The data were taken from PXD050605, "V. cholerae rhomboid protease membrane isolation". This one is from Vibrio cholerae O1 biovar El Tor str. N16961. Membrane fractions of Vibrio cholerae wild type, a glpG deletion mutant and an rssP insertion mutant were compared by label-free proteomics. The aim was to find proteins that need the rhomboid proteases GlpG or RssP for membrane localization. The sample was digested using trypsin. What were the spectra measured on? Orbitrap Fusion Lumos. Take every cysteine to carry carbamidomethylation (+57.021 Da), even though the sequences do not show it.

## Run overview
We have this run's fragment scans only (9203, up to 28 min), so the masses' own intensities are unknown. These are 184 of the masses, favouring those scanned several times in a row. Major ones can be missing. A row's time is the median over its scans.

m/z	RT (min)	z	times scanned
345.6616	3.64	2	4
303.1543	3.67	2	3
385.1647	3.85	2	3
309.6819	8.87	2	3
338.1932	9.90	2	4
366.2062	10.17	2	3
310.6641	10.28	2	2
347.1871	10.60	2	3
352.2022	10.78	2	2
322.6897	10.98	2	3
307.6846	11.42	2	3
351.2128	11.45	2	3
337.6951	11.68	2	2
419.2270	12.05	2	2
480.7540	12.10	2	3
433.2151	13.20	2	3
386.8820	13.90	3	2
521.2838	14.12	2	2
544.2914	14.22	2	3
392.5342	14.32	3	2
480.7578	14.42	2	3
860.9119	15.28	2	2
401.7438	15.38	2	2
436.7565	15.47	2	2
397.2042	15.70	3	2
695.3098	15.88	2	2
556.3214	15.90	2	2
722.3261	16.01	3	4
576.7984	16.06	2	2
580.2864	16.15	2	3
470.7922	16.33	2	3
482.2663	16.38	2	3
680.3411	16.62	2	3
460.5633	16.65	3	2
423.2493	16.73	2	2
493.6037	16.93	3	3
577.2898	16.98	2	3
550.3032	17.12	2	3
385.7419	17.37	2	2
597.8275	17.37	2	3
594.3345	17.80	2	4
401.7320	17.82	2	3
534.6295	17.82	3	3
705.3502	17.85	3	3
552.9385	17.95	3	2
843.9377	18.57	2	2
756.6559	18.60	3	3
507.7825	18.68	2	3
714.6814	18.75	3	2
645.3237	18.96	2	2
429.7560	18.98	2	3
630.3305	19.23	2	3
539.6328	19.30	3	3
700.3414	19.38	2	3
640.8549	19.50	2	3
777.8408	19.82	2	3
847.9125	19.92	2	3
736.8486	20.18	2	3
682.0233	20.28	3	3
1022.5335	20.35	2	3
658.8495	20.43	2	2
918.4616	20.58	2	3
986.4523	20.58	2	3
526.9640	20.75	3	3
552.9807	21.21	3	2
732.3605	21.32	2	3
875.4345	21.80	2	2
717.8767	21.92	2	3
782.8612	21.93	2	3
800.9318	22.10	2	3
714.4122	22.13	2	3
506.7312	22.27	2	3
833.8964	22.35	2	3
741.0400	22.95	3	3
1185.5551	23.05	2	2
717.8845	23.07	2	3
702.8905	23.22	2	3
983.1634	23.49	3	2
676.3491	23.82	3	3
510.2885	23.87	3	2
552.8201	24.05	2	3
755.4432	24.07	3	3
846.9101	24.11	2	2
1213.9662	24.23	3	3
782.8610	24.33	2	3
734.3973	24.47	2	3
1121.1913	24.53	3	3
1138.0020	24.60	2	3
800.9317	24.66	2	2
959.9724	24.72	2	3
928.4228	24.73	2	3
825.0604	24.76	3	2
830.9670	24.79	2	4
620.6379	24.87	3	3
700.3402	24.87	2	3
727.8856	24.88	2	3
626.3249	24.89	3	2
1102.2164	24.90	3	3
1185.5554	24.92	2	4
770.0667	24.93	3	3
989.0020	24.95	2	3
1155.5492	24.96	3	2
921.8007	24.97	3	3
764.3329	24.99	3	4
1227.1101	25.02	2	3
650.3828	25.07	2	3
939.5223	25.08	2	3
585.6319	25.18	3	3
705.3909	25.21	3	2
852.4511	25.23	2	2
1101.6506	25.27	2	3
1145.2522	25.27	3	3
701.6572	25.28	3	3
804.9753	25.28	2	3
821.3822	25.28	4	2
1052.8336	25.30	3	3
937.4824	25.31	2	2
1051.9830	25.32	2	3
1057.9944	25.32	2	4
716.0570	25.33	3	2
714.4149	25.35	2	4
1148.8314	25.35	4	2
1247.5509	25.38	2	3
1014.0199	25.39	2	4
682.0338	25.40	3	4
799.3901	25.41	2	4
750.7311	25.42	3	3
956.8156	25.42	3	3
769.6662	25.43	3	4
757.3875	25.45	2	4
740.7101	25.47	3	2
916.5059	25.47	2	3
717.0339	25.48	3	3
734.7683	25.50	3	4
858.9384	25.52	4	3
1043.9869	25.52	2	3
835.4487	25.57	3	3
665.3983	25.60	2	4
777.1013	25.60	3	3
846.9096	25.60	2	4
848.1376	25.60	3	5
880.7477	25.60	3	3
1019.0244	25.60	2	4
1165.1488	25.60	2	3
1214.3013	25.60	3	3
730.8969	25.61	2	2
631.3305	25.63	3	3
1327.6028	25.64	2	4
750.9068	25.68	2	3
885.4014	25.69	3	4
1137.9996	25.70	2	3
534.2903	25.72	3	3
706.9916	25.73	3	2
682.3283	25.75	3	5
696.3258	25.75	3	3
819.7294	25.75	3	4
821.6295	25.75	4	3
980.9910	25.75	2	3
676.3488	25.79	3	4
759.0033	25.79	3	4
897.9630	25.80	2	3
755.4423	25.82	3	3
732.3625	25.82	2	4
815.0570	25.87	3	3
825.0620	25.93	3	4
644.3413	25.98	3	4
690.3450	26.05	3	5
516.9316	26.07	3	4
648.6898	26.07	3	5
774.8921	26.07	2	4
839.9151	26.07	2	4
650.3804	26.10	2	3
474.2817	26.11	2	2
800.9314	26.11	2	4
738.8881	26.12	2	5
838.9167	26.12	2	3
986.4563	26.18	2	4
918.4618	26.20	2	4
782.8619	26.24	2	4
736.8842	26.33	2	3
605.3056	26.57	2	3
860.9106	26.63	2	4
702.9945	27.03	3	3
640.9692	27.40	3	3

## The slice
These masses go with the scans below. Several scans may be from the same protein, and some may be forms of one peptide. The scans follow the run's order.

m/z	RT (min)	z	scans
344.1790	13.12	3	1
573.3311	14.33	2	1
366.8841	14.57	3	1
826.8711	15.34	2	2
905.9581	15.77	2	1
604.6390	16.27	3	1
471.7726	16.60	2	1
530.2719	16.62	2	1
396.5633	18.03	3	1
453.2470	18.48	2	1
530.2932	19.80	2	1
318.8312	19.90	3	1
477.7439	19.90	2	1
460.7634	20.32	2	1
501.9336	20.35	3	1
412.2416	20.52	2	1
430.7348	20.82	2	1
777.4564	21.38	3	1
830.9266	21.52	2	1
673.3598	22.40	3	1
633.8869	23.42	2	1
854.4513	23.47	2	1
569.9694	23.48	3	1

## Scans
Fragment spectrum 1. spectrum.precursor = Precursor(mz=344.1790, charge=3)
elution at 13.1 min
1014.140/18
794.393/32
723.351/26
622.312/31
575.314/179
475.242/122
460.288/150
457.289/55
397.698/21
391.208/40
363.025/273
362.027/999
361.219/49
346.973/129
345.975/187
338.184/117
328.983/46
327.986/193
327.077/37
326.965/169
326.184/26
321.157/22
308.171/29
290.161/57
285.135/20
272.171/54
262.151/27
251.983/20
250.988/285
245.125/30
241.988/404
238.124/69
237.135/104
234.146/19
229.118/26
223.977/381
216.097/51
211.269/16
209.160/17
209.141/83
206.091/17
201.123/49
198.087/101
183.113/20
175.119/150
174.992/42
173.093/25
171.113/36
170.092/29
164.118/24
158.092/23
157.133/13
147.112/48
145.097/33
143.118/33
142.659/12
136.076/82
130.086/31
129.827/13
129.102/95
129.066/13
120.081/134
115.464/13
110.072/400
Suggested sequence: HVATFHYR, 99%
Source protein: P-type Cu(2+) transporter (VC_1437, Q9KS24)
Peaks accounted for: [(110.072, "immonium H"), (175.119, "y1"), (120.081, "immonium F"), (475.242, "y3"), (338.184, "y2"), (237.135, "b2"), (209.141, "a2"), (136.076, "immonium Y"), (238.124, "y3++"), (290.161, "b3-H2O"), (391.208, "b4-H2O"), (794.393, "y6"), (622.312, "y4"), (308.171, "b3"), (723.351, "y5"), (158.092, "y1-NH3"), (321.157, "y2-NH3"), (397.698, "y6++")]

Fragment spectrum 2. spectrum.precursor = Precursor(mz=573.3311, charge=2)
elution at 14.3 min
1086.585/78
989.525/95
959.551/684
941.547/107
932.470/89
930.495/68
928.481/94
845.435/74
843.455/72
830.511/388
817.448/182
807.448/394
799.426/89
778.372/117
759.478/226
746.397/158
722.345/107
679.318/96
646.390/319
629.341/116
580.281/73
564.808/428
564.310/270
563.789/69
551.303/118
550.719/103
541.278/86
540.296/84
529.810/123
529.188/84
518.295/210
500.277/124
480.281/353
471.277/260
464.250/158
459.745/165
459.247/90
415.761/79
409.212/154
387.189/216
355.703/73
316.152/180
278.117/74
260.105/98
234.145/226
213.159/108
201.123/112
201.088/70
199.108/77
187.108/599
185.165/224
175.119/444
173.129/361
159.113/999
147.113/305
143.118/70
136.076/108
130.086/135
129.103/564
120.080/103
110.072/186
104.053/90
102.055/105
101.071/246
Suggested sequence: SVEALKNGLSK, 99%
Source protein: Ribosome-recycling factor (frr, Q9KPV5)
Peaks accounted for: [(159.113, "a2"), (959.551, "y9"), (187.108, "b2"), (129.103, "y1-H2O"), (830.511, "y8"), (173.129, "internal LS-CO"), (480.281, "y9++"), (646.390, "y6"), (147.113, "y1"), (471.277, "y9-H2O++"), (759.478, "y7"), (234.145, "y2"), (387.189, "b4"), (518.295, "y5"), (316.152, "b3"), (130.086, "y1-NH3"), (500.277, "b5"), (529.810, "y10++"), (201.123, "internal LS"), (941.547, "y9-H2O"), (102.055, "immonium E"), (799.426, "b8"), (415.761, "y8++"), (201.088, "internal EA")]

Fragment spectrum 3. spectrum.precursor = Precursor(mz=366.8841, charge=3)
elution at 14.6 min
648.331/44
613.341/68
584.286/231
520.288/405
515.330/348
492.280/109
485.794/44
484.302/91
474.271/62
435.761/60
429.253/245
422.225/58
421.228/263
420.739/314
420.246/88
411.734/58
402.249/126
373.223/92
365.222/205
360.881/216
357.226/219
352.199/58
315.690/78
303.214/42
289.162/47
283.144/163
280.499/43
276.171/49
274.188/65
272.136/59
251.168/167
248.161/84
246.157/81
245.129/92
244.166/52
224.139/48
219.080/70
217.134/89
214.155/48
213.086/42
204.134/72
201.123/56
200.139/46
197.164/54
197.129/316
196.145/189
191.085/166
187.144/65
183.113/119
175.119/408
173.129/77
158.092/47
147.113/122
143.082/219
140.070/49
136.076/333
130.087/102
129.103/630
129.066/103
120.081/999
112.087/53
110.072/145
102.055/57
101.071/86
Suggested sequence: QIQVEGLRR, 99%
Source protein: RNA polymerase sigma factor RpoS (rpoS, O51804)
Peaks accounted for: [(175.119, "y1"), (420.739, "y7-NH3++"), (429.253, "y7++"), (360.881, "precursor-H2O+++"), (365.222, "y6++"), (251.168, "y4++"), (484.302, "y4-NH3"), (420.246, "y7-H2O++"), (101.071, "a1"), (315.690, "y5++"), (613.341, "y5-NH3"), (352.199, "b3-H2O"), (102.055, "immonium E"), (112.087, "immonium R-NH3"), (224.139, "b2-H2O"), (214.155, "a2"), (158.092, "y1-NH3"), (485.794, "y8++")]

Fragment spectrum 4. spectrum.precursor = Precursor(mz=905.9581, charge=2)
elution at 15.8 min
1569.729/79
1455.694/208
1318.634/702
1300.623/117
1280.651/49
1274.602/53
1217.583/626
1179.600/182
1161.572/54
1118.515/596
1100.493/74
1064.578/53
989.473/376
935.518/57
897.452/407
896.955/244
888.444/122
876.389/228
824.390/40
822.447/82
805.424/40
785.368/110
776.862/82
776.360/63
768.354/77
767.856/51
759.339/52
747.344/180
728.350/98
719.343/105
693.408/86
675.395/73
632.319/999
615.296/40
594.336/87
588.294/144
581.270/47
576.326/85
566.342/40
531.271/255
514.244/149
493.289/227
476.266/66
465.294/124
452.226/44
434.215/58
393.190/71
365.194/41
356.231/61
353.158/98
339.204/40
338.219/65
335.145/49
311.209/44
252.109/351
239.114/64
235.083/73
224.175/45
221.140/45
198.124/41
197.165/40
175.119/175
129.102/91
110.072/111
Suggested sequence: KINHTVELEDTPCVR, 99%
Source protein: Large ribosomal subunit protein uL30 (rpmD, Q9KP02)
Peaks accounted for: [(632.319, "y5"), (1318.634, "y11"), (1217.583, "y10"), (1118.515, "y9"), (897.452, "precursor-NH3++"), (989.473, "y8"), (252.109, "internal NH"), (531.271, "y4"), (896.955, "precursor-H2O++"), (876.389, "y7"), (493.289, "b4"), (1455.694, "y12"), (1179.600, "b10"), (747.344, "y6"), (175.119, "y1"), (514.244, "y4-NH3"), (465.294, "a4"), (1300.623, "y11-H2O"), (110.072, "immonium H"), (785.368, "y13++"), (719.343, "y12-H2O++"), (353.158, "internal NHT"), (728.350, "y12++"), (594.336, "b5"), (693.408, "b6"), (576.326, "b5-H2O"), (776.862, "y13-NH3++"), (822.447, "b7"), (1569.729, "y13"), (1100.493, "y9-H2O"), (675.395, "b6-H2O"), (476.266, "b4-NH3"), (338.219, "b3-H2O"), (239.114, "internal HT"), (776.360, "y13-H2O++"), (356.231, "b3"), (434.215, "y3"), (1064.578, "b9"), (335.145, "internal NHT-H2O"), (1280.651, "b11"), (224.175, "b2-H2O"), (452.226, "internal NHTV"), (365.194, "internal INH"), (615.296, "y5-NH3"), (805.424, "b7-NH3"), (339.204, "b3-NH3"), (566.342, "a5")]

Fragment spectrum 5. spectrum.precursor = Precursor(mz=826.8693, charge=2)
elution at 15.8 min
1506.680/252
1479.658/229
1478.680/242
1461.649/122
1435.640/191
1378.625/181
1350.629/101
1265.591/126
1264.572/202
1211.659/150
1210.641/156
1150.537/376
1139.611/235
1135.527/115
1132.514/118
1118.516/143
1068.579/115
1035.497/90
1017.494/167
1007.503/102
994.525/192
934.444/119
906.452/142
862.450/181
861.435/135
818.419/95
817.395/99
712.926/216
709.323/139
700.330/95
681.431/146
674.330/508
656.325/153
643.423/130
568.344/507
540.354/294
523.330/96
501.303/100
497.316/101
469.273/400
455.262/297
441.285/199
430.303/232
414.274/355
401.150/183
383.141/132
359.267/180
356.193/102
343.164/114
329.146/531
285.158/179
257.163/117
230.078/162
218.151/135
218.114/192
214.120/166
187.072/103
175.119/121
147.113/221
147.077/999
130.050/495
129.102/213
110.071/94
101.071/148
Suggested sequence: EGMTVRPYTDNNGAQ, 99%
Source protein: Periplasmic linker protein, putative (VC_1756, Q9KR86)
Peaks accounted for: [(147.077, "y1"), (674.330, "b6"), (130.050, "y1-NH3"), (1150.537, "b10"), (1506.680, "b14"), (1478.680, "a14"), (1264.572, "b11"), (218.114, "y2"), (1435.640, "b13"), (401.150, "b4-H2O"), (1378.625, "b12"), (1017.494, "b9-H2O"), (656.325, "b6-H2O"), (101.071, "immonium Q"), (906.452, "a8"), (709.323, "b13-H2O++"), (934.444, "b8"), (1132.514, "b10-H2O"), (1135.527, "y10"), (187.072, "b2"), (1007.503, "a9"), (1035.497, "b9")]

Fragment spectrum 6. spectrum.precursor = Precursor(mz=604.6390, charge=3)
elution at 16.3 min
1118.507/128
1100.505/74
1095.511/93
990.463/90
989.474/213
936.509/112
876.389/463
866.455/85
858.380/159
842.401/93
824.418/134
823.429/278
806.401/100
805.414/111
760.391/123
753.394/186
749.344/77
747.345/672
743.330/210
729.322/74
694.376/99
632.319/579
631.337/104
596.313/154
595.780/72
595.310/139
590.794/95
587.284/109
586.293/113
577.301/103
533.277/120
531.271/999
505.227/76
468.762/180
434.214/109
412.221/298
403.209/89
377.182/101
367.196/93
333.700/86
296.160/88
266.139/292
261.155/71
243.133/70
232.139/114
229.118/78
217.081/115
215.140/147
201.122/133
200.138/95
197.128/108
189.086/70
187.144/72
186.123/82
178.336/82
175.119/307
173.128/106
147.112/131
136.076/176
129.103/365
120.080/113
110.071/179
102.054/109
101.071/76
Relative to scan 4, this peptide measures about 0.99 Da heavier. Shared peaks include that scan's y1, y3, y4, y5, y6, y7, y8 and y9. Shifted by that mass: that scan's b7 to 823.429.
Suggested sequence: KIN[+0.9840]HTVELEDTPCVR, 95%
Source protein: Large ribosomal subunit protein uL30 (rpmD, Q9KP02)
Peaks accounted for: [(531.271, "y4"), (747.345, "y6"), (632.319, "y5"), (876.389, "y7"), (175.119, "y1"), (412.221, "b7++"), (266.139, "y4++"), (823.429, "b7"), (989.474, "y8"), (468.762, "b8++"), (110.071, "immonium H"), (858.380, "y7-H2O"), (215.140, "internal EL-CO"), (595.310, "b5"), (201.122, "internal TV"), (1118.507, "y9"), (533.277, "b9++"), (217.081, "internal DT"), (936.509, "b8"), (805.414, "b7-H2O"), (102.054, "immonium E"), (434.214, "y3"), (173.128, "internal TV-CO"), (577.301, "b5-H2O"), (806.401, "b7-NH3"), (694.376, "b6"), (590.794, "b10++"), (842.401, "y14++"), (403.209, "b7-H2O++"), (229.118, "internal IN[+0.9840]"), (1100.505, "y9-H2O"), (729.322, "y6-H2O"), (243.133, "internal EL"), (189.086, "internal DT-CO")]

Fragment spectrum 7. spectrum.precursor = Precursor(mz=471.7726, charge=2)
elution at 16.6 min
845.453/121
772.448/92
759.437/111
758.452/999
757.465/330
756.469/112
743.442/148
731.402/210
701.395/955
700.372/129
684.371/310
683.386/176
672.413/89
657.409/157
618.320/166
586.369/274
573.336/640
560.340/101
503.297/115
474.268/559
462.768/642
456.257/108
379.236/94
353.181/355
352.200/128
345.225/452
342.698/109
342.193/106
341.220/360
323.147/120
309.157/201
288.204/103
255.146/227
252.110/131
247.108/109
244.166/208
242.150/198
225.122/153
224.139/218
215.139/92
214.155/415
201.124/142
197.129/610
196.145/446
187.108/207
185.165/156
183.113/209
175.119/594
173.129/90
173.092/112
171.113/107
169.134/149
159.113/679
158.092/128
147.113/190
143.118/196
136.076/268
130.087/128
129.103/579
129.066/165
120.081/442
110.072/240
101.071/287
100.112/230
Suggested sequence: QIQVEGLR, 99%
Source protein: RNA polymerase sigma factor RpoS (rpoS, O51804)
Peaks accounted for: [(701.395, "y6"), (462.768, "precursor-H2O++"), (573.336, "y5"), (175.119, "y1"), (474.268, "y4"), (345.225, "y3"), (214.155, "a2"), (341.220, "internal IQV"), (353.181, "b3-NH3"), (684.371, "y6-NH3"), (101.071, "a1"), (224.139, "b2-H2O"), (242.150, "b2"), (683.386, "y6-H2O"), (225.122, "b2-NH3"), (352.200, "b3-H2O"), (158.092, "y1-NH3"), (456.257, "y4-H2O"), (342.193, "y6-H2O++"), (288.204, "y2")]

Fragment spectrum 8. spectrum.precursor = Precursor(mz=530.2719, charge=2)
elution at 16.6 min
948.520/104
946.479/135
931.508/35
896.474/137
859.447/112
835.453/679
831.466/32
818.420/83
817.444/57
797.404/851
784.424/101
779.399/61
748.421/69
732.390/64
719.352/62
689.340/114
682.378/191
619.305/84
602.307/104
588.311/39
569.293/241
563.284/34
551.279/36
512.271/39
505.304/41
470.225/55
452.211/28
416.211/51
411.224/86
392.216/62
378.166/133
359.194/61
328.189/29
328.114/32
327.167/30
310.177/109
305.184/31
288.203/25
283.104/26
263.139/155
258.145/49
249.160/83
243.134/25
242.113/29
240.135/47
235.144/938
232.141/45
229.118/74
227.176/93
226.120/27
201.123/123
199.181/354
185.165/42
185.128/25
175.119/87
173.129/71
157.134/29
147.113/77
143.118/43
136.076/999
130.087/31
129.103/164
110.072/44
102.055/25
Suggested sequence: YVDIGTTYK, 99%
Source protein: Periplasmic linker protein, putative (VC_1756, Q9KR86)
Peaks accounted for: [(136.076, "immonium Y"), (235.144, "a2"), (797.404, "y7"), (569.293, "y5"), (682.378, "y6"), (129.103, "y1-H2O"), (263.139, "b2"), (896.474, "y8"), (378.166, "b3"), (201.123, "internal DI-CO"), (310.177, "y2"), (411.224, "y3"), (147.113, "y1"), (229.118, "internal DI"), (779.399, "y7-H2O"), (512.271, "y4"), (551.279, "y5-H2O"), (130.087, "y1-NH3"), (328.189, "internal VDI")]

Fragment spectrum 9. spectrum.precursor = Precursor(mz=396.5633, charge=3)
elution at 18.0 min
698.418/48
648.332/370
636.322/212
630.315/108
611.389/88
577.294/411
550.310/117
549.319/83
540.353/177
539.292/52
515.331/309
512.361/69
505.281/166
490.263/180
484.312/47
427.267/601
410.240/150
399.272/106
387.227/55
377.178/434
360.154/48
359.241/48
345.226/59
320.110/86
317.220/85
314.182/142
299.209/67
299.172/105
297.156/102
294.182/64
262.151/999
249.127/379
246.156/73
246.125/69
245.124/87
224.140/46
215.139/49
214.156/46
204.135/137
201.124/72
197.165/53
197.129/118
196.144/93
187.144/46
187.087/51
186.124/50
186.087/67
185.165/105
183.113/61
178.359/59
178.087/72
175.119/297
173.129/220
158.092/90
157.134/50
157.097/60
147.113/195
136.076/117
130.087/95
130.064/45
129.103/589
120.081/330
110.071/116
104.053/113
Suggested sequence: KGQLLASLDSR, 99%
Source protein: Periplasmic linker protein, putative (VC_1756, Q9KR86)
Peaks accounted for: [(262.151, "y2"), (427.267, "b4"), (377.178, "y3"), (577.294, "y5"), (648.332, "y6"), (175.119, "y1"), (173.129, "internal SL-CO"), (490.263, "y4"), (540.353, "b5"), (410.240, "b4-NH3"), (314.182, "b3"), (399.272, "a4"), (299.172, "internal GQL"), (297.156, "b3-NH3"), (158.092, "y1-NH3"), (611.389, "b6"), (245.124, "y2-NH3"), (201.124, "internal SL"), (186.087, "internal GQ"), (183.113, "internal SL-H2O"), (186.124, "b2"), (360.154, "y3-NH3"), (698.418, "b7")]

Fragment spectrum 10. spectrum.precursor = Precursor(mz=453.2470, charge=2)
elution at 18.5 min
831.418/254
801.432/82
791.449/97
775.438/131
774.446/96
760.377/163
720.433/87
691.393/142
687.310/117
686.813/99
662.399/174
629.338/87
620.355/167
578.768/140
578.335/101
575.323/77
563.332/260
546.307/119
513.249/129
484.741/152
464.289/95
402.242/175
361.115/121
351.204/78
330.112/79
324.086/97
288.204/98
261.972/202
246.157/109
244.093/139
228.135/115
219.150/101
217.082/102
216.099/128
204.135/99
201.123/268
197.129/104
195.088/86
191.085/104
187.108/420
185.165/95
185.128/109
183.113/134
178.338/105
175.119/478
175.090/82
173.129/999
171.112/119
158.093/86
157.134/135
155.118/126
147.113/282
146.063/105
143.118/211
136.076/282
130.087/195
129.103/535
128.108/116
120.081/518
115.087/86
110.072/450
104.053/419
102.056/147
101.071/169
Suggested sequence: NEVFQLR, 99%
Source protein: Protein BatD (F0M16_10245, A0A5Q6PJB1)
Peaks accounted for: [(120.081, "immonium F"), (175.119, "y1"), (563.332, "y4"), (662.399, "y5"), (101.071, "immonium Q"), (102.056, "immonium E"), (244.093, "b2"), (216.099, "a2"), (546.307, "y4-NH3"), (288.204, "y2"), (791.449, "y6"), (158.093, "y1-NH3")]

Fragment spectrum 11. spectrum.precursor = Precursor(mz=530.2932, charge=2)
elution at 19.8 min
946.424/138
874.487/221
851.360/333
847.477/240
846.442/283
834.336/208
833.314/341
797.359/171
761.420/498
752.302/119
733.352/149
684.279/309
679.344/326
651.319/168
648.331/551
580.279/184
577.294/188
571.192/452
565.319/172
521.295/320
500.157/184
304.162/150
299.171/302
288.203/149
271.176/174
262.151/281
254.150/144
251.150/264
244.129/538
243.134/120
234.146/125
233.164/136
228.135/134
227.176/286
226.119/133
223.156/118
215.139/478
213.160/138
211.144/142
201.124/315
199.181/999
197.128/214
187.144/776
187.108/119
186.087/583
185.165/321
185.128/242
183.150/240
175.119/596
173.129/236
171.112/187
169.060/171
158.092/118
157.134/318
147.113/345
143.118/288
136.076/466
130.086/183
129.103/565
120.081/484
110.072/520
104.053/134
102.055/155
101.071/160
Relative to scan 9, the neutral mass is about 128.10 Da lighter. Recurring here: that scan's y1, y2, y5 and y6. Moved by the same mass: that scan's b3 to 186.087 (b2 here), b4 to 299.171 (b3 here).
Suggested sequence: GQLLASLDSR, 99%
Source protein: Periplasmic linker protein, putative (VC_1756, Q9KR86)
Peaks accounted for: [(175.119, "y1"), (186.087, "b2"), (648.331, "y6"), (761.420, "y7"), (299.171, "b3"), (262.151, "y2"), (577.294, "y5"), (271.176, "a3"), (169.060, "b2-NH3"), (101.071, "immonium Q"), (158.092, "a2")]

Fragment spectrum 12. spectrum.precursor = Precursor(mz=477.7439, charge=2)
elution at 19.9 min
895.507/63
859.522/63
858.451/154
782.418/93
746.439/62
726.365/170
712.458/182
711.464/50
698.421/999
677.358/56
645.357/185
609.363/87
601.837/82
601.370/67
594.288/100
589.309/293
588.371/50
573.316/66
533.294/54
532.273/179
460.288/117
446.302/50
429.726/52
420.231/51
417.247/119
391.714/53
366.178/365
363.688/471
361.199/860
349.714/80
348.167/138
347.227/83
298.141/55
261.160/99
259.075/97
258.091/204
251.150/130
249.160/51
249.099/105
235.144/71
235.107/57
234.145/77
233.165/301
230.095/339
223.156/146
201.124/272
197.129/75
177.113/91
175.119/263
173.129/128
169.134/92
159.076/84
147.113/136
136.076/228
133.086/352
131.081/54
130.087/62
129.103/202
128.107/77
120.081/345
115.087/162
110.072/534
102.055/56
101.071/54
Suggested sequence: DLHIDWR, 99%
Source protein: Deoxyribodipyrimidine photo-lyase (phrA, Q9KNA8)
Peaks accounted for: [(361.199, "y2"), (110.072, "immonium H"), (363.688, "y5++"), (366.178, "b3"), (589.309, "y4"), (201.124, "a2"), (175.119, "y1"), (726.365, "y5"), (348.167, "b3-H2O"), (594.288, "b5"), (420.231, "y6++")]

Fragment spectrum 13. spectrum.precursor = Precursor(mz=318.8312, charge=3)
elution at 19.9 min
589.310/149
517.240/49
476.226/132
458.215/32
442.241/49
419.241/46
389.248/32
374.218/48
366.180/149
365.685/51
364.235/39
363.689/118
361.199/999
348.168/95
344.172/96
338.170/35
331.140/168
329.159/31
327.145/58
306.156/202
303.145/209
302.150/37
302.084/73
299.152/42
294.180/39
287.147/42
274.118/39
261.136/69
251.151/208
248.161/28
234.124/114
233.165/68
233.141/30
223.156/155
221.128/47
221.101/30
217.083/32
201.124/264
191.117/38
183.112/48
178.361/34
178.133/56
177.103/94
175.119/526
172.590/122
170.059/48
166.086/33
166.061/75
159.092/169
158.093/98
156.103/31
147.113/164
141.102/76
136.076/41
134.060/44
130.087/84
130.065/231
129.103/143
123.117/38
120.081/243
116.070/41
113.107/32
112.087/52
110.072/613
The same neutral mass as scan 12, at another charge and at about the same time. The peaks in common include scan 12's b3, y1, y2, y4 and y5++.
Suggested sequence: DLHIDWR, 99%
Source protein: Deoxyribodipyrimidine photo-lyase (phrA, Q9KNA8)
Peaks accounted for: [(361.199, "y2"), (110.072, "immonium H"), (175.119, "y1"), (201.124, "a2"), (251.151, "internal LH"), (159.092, "immonium W"), (223.156, "internal LH-CO"), (366.180, "b3"), (589.310, "y4"), (476.226, "y3"), (172.590, "y2-NH3++"), (363.689, "y5++"), (158.093, "y1-NH3"), (344.172, "y2-NH3"), (348.168, "b3-H2O"), (112.087, "immonium R-NH3"), (364.235, "internal LHI"), (458.215, "y3-H2O")]

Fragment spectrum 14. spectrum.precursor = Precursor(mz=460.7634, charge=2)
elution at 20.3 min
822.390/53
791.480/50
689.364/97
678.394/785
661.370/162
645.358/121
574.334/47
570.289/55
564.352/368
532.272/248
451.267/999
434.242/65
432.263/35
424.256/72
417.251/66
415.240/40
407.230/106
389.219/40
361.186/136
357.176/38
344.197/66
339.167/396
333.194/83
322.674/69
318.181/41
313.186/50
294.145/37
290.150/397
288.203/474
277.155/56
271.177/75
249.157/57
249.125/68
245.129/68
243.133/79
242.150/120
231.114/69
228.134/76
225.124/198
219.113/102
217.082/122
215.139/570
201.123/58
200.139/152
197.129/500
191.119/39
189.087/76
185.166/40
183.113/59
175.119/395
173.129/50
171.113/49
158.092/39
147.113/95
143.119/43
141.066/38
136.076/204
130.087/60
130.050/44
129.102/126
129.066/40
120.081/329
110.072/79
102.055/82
Suggested sequence: ELNIYLR, 99%
Source protein: RNA polymerase sigma factor RpoS (rpoS, O51804)
Peaks accounted for: [(451.267, "y3"), (678.394, "y5"), (215.139, "a2"), (288.203, "y2"), (339.167, "b3-H2O"), (175.119, "y1"), (564.352, "y4"), (136.076, "immonium Y"), (225.124, "b2-H2O"), (661.370, "y5-NH3"), (200.139, "internal LN-CO"), (102.055, "a1"), (243.133, "b2"), (228.134, "internal LN"), (271.177, "y2-NH3"), (434.242, "y3-NH3"), (277.155, "internal IY"), (791.480, "y6"), (158.092, "y1-NH3"), (357.176, "b3")]

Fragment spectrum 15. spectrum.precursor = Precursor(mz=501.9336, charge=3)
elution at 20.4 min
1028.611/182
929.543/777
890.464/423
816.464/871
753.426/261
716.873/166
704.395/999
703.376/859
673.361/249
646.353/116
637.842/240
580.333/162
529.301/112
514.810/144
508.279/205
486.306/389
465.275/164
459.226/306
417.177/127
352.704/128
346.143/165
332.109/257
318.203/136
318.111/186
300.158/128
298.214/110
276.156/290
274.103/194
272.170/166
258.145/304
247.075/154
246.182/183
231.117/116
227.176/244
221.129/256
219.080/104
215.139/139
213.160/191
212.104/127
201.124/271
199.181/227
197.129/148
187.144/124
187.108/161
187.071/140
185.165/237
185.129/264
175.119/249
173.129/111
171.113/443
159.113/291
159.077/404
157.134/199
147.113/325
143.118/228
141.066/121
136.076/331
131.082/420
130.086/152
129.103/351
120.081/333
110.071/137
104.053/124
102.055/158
Suggested sequence: ASADMVLIGDRLDK, 99%
Source protein: P-type Cu(2+) transporter (VC_1437, Q9KS24)
Peaks accounted for: [(816.464, "y7"), (703.376, "y6"), (929.543, "y8"), (131.082, "a2"), (159.077, "b2"), (129.103, "y1-H2O"), (147.113, "y1"), (459.226, "internal DMVL"), (673.361, "y12++"), (637.842, "y11++"), (274.103, "internal SAD"), (318.111, "internal ADM"), (1028.611, "y9"), (716.873, "y13++"), (346.143, "internal DMV"), (465.275, "y8++"), (580.333, "y10++"), (130.086, "y1-NH3"), (514.810, "y9++"), (212.104, "b3-H2O"), (104.053, "immonium M"), (141.066, "b2-H2O"), (646.353, "y5")]
Looks chimeric with: LGEPVFDVK, charge 2, m/z 502.28; its peaks: b2 171.113, y2 246.182, b3 300.158, y4 508.279, y6 704.395, y8 890.464

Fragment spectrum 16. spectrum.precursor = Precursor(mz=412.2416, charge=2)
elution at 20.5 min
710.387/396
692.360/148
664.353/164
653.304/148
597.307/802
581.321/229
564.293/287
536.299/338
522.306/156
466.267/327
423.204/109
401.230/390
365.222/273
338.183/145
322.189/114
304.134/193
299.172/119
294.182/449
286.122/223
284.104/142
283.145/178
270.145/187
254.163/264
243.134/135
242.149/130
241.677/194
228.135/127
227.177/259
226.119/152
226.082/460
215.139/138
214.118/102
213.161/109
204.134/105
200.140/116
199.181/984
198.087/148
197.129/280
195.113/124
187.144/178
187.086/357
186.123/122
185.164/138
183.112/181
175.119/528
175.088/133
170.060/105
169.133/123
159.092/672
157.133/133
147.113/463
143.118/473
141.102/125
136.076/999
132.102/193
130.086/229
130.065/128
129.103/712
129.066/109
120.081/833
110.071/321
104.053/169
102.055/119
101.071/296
Suggested sequence: LLMTAFK, 99%
Source protein: Eha protein (VC_1798, Q9KR48)
Peaks accounted for: [(199.181, "a2"), (120.081, "immonium F"), (597.307, "y5"), (129.103, "y1-H2O"), (147.113, "y1"), (294.182, "y2"), (710.387, "y6"), (466.267, "y4"), (365.222, "y3"), (227.177, "b2"), (130.086, "y1-NH3"), (286.122, "internal MTA-H2O"), (304.134, "internal MTA"), (104.053, "immonium M")]

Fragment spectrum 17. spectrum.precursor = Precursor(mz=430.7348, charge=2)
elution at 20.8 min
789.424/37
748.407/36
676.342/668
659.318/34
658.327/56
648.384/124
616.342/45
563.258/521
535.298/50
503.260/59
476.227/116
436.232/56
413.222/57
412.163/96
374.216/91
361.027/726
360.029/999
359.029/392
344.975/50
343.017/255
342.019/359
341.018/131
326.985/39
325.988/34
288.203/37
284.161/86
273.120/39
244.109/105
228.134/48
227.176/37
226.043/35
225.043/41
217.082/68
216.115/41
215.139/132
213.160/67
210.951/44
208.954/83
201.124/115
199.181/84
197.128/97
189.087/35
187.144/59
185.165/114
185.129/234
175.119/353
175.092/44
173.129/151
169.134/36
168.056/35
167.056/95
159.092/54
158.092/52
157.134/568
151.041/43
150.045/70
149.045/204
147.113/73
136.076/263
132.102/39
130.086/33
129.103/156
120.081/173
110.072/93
Suggested sequence: ALLSWDR, 99%
Source protein: P-type Cu(2+) transporter (VC_1437, Q9KS24)
Peaks accounted for: [(676.342, "y5"), (157.134, "a2"), (563.258, "y4"), (175.119, "y1"), (185.129, "b2"), (476.227, "y3"), (658.327, "y5-H2O"), (159.092, "immonium W"), (158.092, "y1-NH3"), (273.120, "y2-NH3"), (789.424, "y6"), (659.318, "y5-NH3")]

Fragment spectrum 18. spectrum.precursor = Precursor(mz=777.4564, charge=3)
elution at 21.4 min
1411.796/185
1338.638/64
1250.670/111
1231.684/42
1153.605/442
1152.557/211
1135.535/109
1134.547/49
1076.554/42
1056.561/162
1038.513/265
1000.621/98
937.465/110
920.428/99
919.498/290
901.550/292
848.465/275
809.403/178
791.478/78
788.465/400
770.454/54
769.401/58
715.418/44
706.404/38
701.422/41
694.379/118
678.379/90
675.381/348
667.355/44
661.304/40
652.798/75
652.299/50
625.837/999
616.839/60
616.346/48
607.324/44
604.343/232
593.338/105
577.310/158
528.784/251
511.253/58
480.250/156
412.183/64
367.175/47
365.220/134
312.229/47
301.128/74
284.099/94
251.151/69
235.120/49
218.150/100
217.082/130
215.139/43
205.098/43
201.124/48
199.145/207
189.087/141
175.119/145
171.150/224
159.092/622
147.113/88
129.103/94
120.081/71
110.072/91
Suggested sequence: VVITQHLKPGEQVIIAGVSSVR, 90%
Source protein: Periplasmic linker protein, putative (VC_1756, Q9KR86)
Peaks accounted for: [(788.465, "y8"), (675.381, "y7"), (901.550, "y9"), (604.343, "y6"), (171.150, "a2"), (199.145, "b2"), (1411.796, "y14"), (175.119, "y1"), (593.338, "b11-NH3++"), (1000.621, "y10"), (110.072, "immonium H"), (791.478, "b7"), (412.183, "internal PGEQ"), (511.253, "internal PGEQV"), (770.454, "y15++"), (312.229, "b3"), (367.175, "internal TQH"), (715.418, "b13++"), (706.404, "y14++")]
Looks chimeric with: SEWNTQDTLDFAK, charge 2, m/z 777.86; its peaks: y1 147.113, b2 217.082, y2 218.150, y3 365.220, y4 480.250, y6 694.379, y7 809.403, y8 937.465, y9 1038.513, y10 1152.557, y11 1338.638

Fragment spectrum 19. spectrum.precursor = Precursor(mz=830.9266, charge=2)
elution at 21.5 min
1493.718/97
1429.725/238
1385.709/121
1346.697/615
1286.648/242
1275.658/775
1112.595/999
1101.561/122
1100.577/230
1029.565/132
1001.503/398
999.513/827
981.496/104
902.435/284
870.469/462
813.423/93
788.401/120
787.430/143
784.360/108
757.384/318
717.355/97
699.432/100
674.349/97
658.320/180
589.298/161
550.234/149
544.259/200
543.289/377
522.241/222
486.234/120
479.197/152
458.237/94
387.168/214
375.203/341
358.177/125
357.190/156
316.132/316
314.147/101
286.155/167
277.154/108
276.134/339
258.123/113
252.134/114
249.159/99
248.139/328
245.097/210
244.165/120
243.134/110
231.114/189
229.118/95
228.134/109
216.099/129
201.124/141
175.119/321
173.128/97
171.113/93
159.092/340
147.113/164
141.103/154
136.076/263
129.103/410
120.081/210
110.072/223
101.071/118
Suggested sequence: QFVWVVNAQNQAEK, 99%
Source protein: Periplasmic linker protein, putative (VC_1756, Q9KR86)
Peaks accounted for: [(129.103, "y1-H2O"), (1001.503, "y9"), (375.203, "b3"), (159.092, "immonium W"), (276.134, "b2"), (248.139, "a2"), (902.435, "y8"), (1286.648, "y11"), (1100.577, "y10"), (120.081, "immonium F"), (544.259, "b4-NH3"), (147.113, "y1"), (589.298, "y5"), (357.190, "b3-H2O"), (358.177, "b3-NH3"), (1385.709, "b12"), (788.401, "y7"), (101.071, "a1"), (258.123, "b2-H2O"), (314.147, "internal NAQ"), (717.355, "y6")]

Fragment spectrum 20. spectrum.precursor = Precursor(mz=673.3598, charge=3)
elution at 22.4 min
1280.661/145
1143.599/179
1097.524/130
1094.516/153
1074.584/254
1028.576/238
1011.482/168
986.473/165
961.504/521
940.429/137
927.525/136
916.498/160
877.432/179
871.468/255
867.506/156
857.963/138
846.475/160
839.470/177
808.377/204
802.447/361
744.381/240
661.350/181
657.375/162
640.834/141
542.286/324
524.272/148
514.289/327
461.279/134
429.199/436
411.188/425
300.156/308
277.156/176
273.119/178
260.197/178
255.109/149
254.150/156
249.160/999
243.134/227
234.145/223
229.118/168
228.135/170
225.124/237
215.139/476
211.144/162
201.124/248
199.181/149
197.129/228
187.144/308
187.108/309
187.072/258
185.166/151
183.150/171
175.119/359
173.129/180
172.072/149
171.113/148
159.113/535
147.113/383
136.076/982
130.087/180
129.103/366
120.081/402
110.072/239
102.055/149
Suggested sequence: YITILNHAELM[+15.9949]ELAGVSK, 60%; or something unlisted, 40%
Source protein: Fumarate and nitrate reduction regulatory protein (fnr, P0C6D0), if the peptide is right
Peaks accounted for: [(249.160, "a2"), (136.076, "immonium Y"), (147.113, "y1"), (129.103, "y1-H2O"), (187.108, "y4-NH3++"), (871.468, "y16++"), (110.072, "immonium H"), (234.145, "y2"), (130.087, "y1-NH3"), (839.470, "y16-CH4SO++"), (277.156, "b2"), (228.135, "internal AGV"), (102.055, "immonium E"), (461.279, "y5")]

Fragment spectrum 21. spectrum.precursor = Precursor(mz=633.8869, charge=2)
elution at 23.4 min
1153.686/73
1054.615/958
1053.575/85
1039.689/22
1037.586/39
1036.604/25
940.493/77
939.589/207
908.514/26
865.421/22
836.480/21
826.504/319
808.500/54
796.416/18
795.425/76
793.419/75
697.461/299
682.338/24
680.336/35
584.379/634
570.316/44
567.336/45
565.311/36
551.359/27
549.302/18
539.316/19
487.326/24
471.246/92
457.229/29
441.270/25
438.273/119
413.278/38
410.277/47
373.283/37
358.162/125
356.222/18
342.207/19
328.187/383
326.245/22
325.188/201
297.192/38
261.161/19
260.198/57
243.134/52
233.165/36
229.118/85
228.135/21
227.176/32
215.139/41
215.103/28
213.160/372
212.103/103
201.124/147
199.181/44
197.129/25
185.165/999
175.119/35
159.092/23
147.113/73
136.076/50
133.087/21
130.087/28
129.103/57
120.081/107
Suggested sequence: LVDLELPNILK, 99%
Source protein: Methyl-accepting chemotaxis protein (VC_A0176, Q9KMZ0)
Peaks accounted for: [(185.165, "a2"), (1054.615, "y9"), (584.379, "y5"), (328.187, "b3"), (213.160, "b2"), (826.504, "y7"), (697.461, "y6"), (939.589, "y8"), (325.188, "internal LPN"), (201.124, "internal DL-CO"), (358.162, "internal DLE"), (438.273, "internal LPNI"), (212.103, "internal PN"), (471.246, "internal DLEL"), (229.118, "internal DL"), (147.113, "y1"), (1153.686, "y10"), (129.103, "y1-H2O"), (260.198, "y2"), (808.500, "y7-H2O"), (243.134, "internal LE"), (570.316, "b5"), (199.181, "internal IL-CO"), (215.139, "internal LE-CO"), (1037.586, "y9-NH3"), (413.278, "a4"), (373.283, "y3"), (227.176, "internal IL"), (457.229, "internal VDLE"), (130.087, "y1-NH3"), (215.103, "internal VD"), (1036.604, "y9-H2O"), (441.270, "b4"), (487.326, "y4"), (228.135, "internal NI"), (356.222, "internal LEL")]

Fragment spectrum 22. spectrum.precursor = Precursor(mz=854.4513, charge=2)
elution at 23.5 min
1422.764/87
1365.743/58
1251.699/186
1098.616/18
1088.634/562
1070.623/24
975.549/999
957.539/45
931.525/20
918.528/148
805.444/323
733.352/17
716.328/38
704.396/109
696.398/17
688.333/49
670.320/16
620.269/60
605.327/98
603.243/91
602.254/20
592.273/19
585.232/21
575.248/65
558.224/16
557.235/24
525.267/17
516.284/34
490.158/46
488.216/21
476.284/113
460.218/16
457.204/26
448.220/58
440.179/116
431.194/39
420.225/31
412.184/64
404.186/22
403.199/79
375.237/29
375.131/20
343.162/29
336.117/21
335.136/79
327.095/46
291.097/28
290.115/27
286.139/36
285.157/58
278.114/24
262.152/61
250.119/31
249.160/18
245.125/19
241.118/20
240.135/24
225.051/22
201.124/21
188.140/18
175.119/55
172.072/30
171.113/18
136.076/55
Suggested sequence: GDIGNYLGLTVETISR, 99%
Source protein: Fumarate and nitrate reduction regulatory protein (fnr, P0C6D0)
Peaks accounted for: [(975.549, "y9"), (1088.634, "y10"), (805.444, "y7"), (1251.699, "y11"), (918.528, "y8"), (440.179, "b5-NH3"), (476.284, "y4"), (704.396, "y6"), (605.327, "y5"), (603.243, "b6-NH3"), (1422.764, "y13"), (335.136, "internal GNY"), (262.152, "y2"), (620.269, "b6"), (448.220, "internal IGNY"), (1365.743, "y12"), (285.157, "internal IGN"), (136.076, "immonium Y"), (175.119, "y1"), (957.539, "y9-H2O"), (716.328, "b7-NH3"), (286.139, "b3"), (250.119, "internal NY-CO"), (172.072, "internal GN"), (343.162, "b4"), (375.237, "y3"), (457.204, "b5"), (1070.623, "y10-H2O"), (278.114, "internal NY"), (201.124, "internal TV"), (602.254, "b6-H2O"), (245.125, "y2-NH3"), (592.273, "a6"), (171.113, "internal IG"), (733.352, "b7")]

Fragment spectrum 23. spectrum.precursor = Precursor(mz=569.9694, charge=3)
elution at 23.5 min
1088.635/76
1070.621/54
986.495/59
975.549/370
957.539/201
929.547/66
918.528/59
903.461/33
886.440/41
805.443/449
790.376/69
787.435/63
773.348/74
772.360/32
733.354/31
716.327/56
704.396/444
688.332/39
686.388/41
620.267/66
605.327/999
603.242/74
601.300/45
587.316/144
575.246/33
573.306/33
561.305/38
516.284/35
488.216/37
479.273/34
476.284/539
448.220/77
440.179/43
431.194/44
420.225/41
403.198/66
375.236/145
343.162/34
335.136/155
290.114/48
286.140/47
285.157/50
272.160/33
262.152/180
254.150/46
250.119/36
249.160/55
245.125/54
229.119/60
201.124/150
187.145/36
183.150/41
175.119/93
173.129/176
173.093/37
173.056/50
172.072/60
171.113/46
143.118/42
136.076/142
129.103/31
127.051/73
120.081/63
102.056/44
The same neutral mass as scan 22, in a different charge state and at about the same time. The peaks in common include scan 22's y3, y4, y5, y6, y7, y8, y9 and y10.
Suggested sequence: GDIGNYLGLTVETISR, 99%
Source protein: Fumarate and nitrate reduction regulatory protein (fnr, P0C6D0)
Peaks accounted for: [(605.327, "y5"), (476.284, "y4"), (805.443, "y7"), (704.396, "y6"), (975.549, "y9"), (957.539, "y9-H2O"), (262.152, "y2"), (173.129, "internal TV-CO"), (335.136, "internal GNY"), (201.124, "internal TV"), (375.236, "y3"), (587.316, "y5-H2O"), (136.076, "immonium Y"), (175.119, "y1"), (448.220, "internal IGNY"), (1088.635, "y10"), (773.348, "b8-NH3"), (603.242, "b6-NH3"), (790.376, "b8"), (620.267, "b6"), (787.435, "y7-H2O"), (229.119, "internal DI"), (172.072, "internal GN"), (918.528, "y8"), (986.495, "b10-H2O"), (716.327, "b7-NH3"), (1070.621, "y10-H2O"), (245.125, "y2-NH3"), (285.157, "internal IGN"), (173.056, "b2"), (286.140, "b3"), (254.150, "internal GLT-H2O"), (171.113, "internal IG"), (102.056, "immonium E"), (440.179, "b5-NH3"), (143.118, "internal IG-CO"), (686.388, "y6-H2O"), (886.440, "b9-NH3"), (479.273, "y9-H2O++"), (343.162, "b4"), (272.160, "internal GLT"), (903.461, "b9"), (772.360, "b8-H2O"), (733.354, "b7")]

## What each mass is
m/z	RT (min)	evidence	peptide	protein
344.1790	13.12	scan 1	HVATFHYR	P-type Cu(2+) transporter (Q9KS24)
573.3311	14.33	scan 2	SVEALKNGLSK	frr
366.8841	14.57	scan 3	QIQVEGLRR	rpoS
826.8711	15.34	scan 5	EGMTVRPYTDNNGAQ	Periplasmic linker protein, putative (Q9KR86)
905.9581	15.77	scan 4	KINHTVELEDTPCVR	rpmD
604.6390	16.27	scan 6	KIN[+0.9840]HTVELEDTPCVR	rpmD
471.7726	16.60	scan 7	QIQVEGLR	rpoS
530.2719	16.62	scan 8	YVDIGTTYK	Periplasmic linker protein, putative (Q9KR86)
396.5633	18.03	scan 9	KGQLLASLDSR	Periplasmic linker protein, putative (Q9KR86)
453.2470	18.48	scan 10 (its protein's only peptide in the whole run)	NEVFQLR	Protein BatD (A0A5Q6PJB1) (rests on one peptide)
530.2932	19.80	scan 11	GQLLASLDSR	Periplasmic linker protein, putative (Q9KR86)
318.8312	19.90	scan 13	DLHIDWR	phrA
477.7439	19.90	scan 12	DLHIDWR	phrA
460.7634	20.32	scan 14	ELNIYLR	rpoS
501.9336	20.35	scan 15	ASADMVLIGDRLDK	P-type Cu(2+) transporter (Q9KS24)
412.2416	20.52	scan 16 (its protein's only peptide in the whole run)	LLMTAFK	Eha protein (Q9KR48) (rests on one peptide)
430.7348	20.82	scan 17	ALLSWDR	P-type Cu(2+) transporter (Q9KS24)
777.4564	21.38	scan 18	VVITQHLKPGEQVIIAGVSSVR	Periplasmic linker protein, putative (Q9KR86)
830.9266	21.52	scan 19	QFVWVVNAQNQAEK	Periplasmic linker protein, putative (Q9KR86)
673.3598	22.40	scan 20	YITILNHAELM[+15.9949]ELAGVSK (uncertain)	fnr, if the peptide is right
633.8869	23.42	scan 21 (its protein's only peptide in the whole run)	LVDLELPNILK	Methyl-accepting chemotaxis protein (Q9KMZ0) (rests on one peptide)
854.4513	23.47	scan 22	GDIGNYLGLTVETISR	fnr
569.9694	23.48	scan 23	GDIGNYLGLTVETISR	fnr

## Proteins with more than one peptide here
- Scans 1, 15 and 17: 3 peptides of P-type Cu(2+) transporter (VC_1437, Q9KS24). These scans cover residues 130-136, 606-613 and 710-723 of its 790 residues.
- Scans 3, 7 and 14: 3 peptides of RNA polymerase sigma factor RpoS (rpoS, O51804). These scans cover residues 175-181 and 305-313 of its 335 residues.
- Scans 5, 8, 9, 11, 18 and 19: 6 peptides of Periplasmic linker protein, putative (VC_1756, Q9KR86). These scans cover residues 93-103, 302-315, 317-325 and 328-364 of its 364 residues.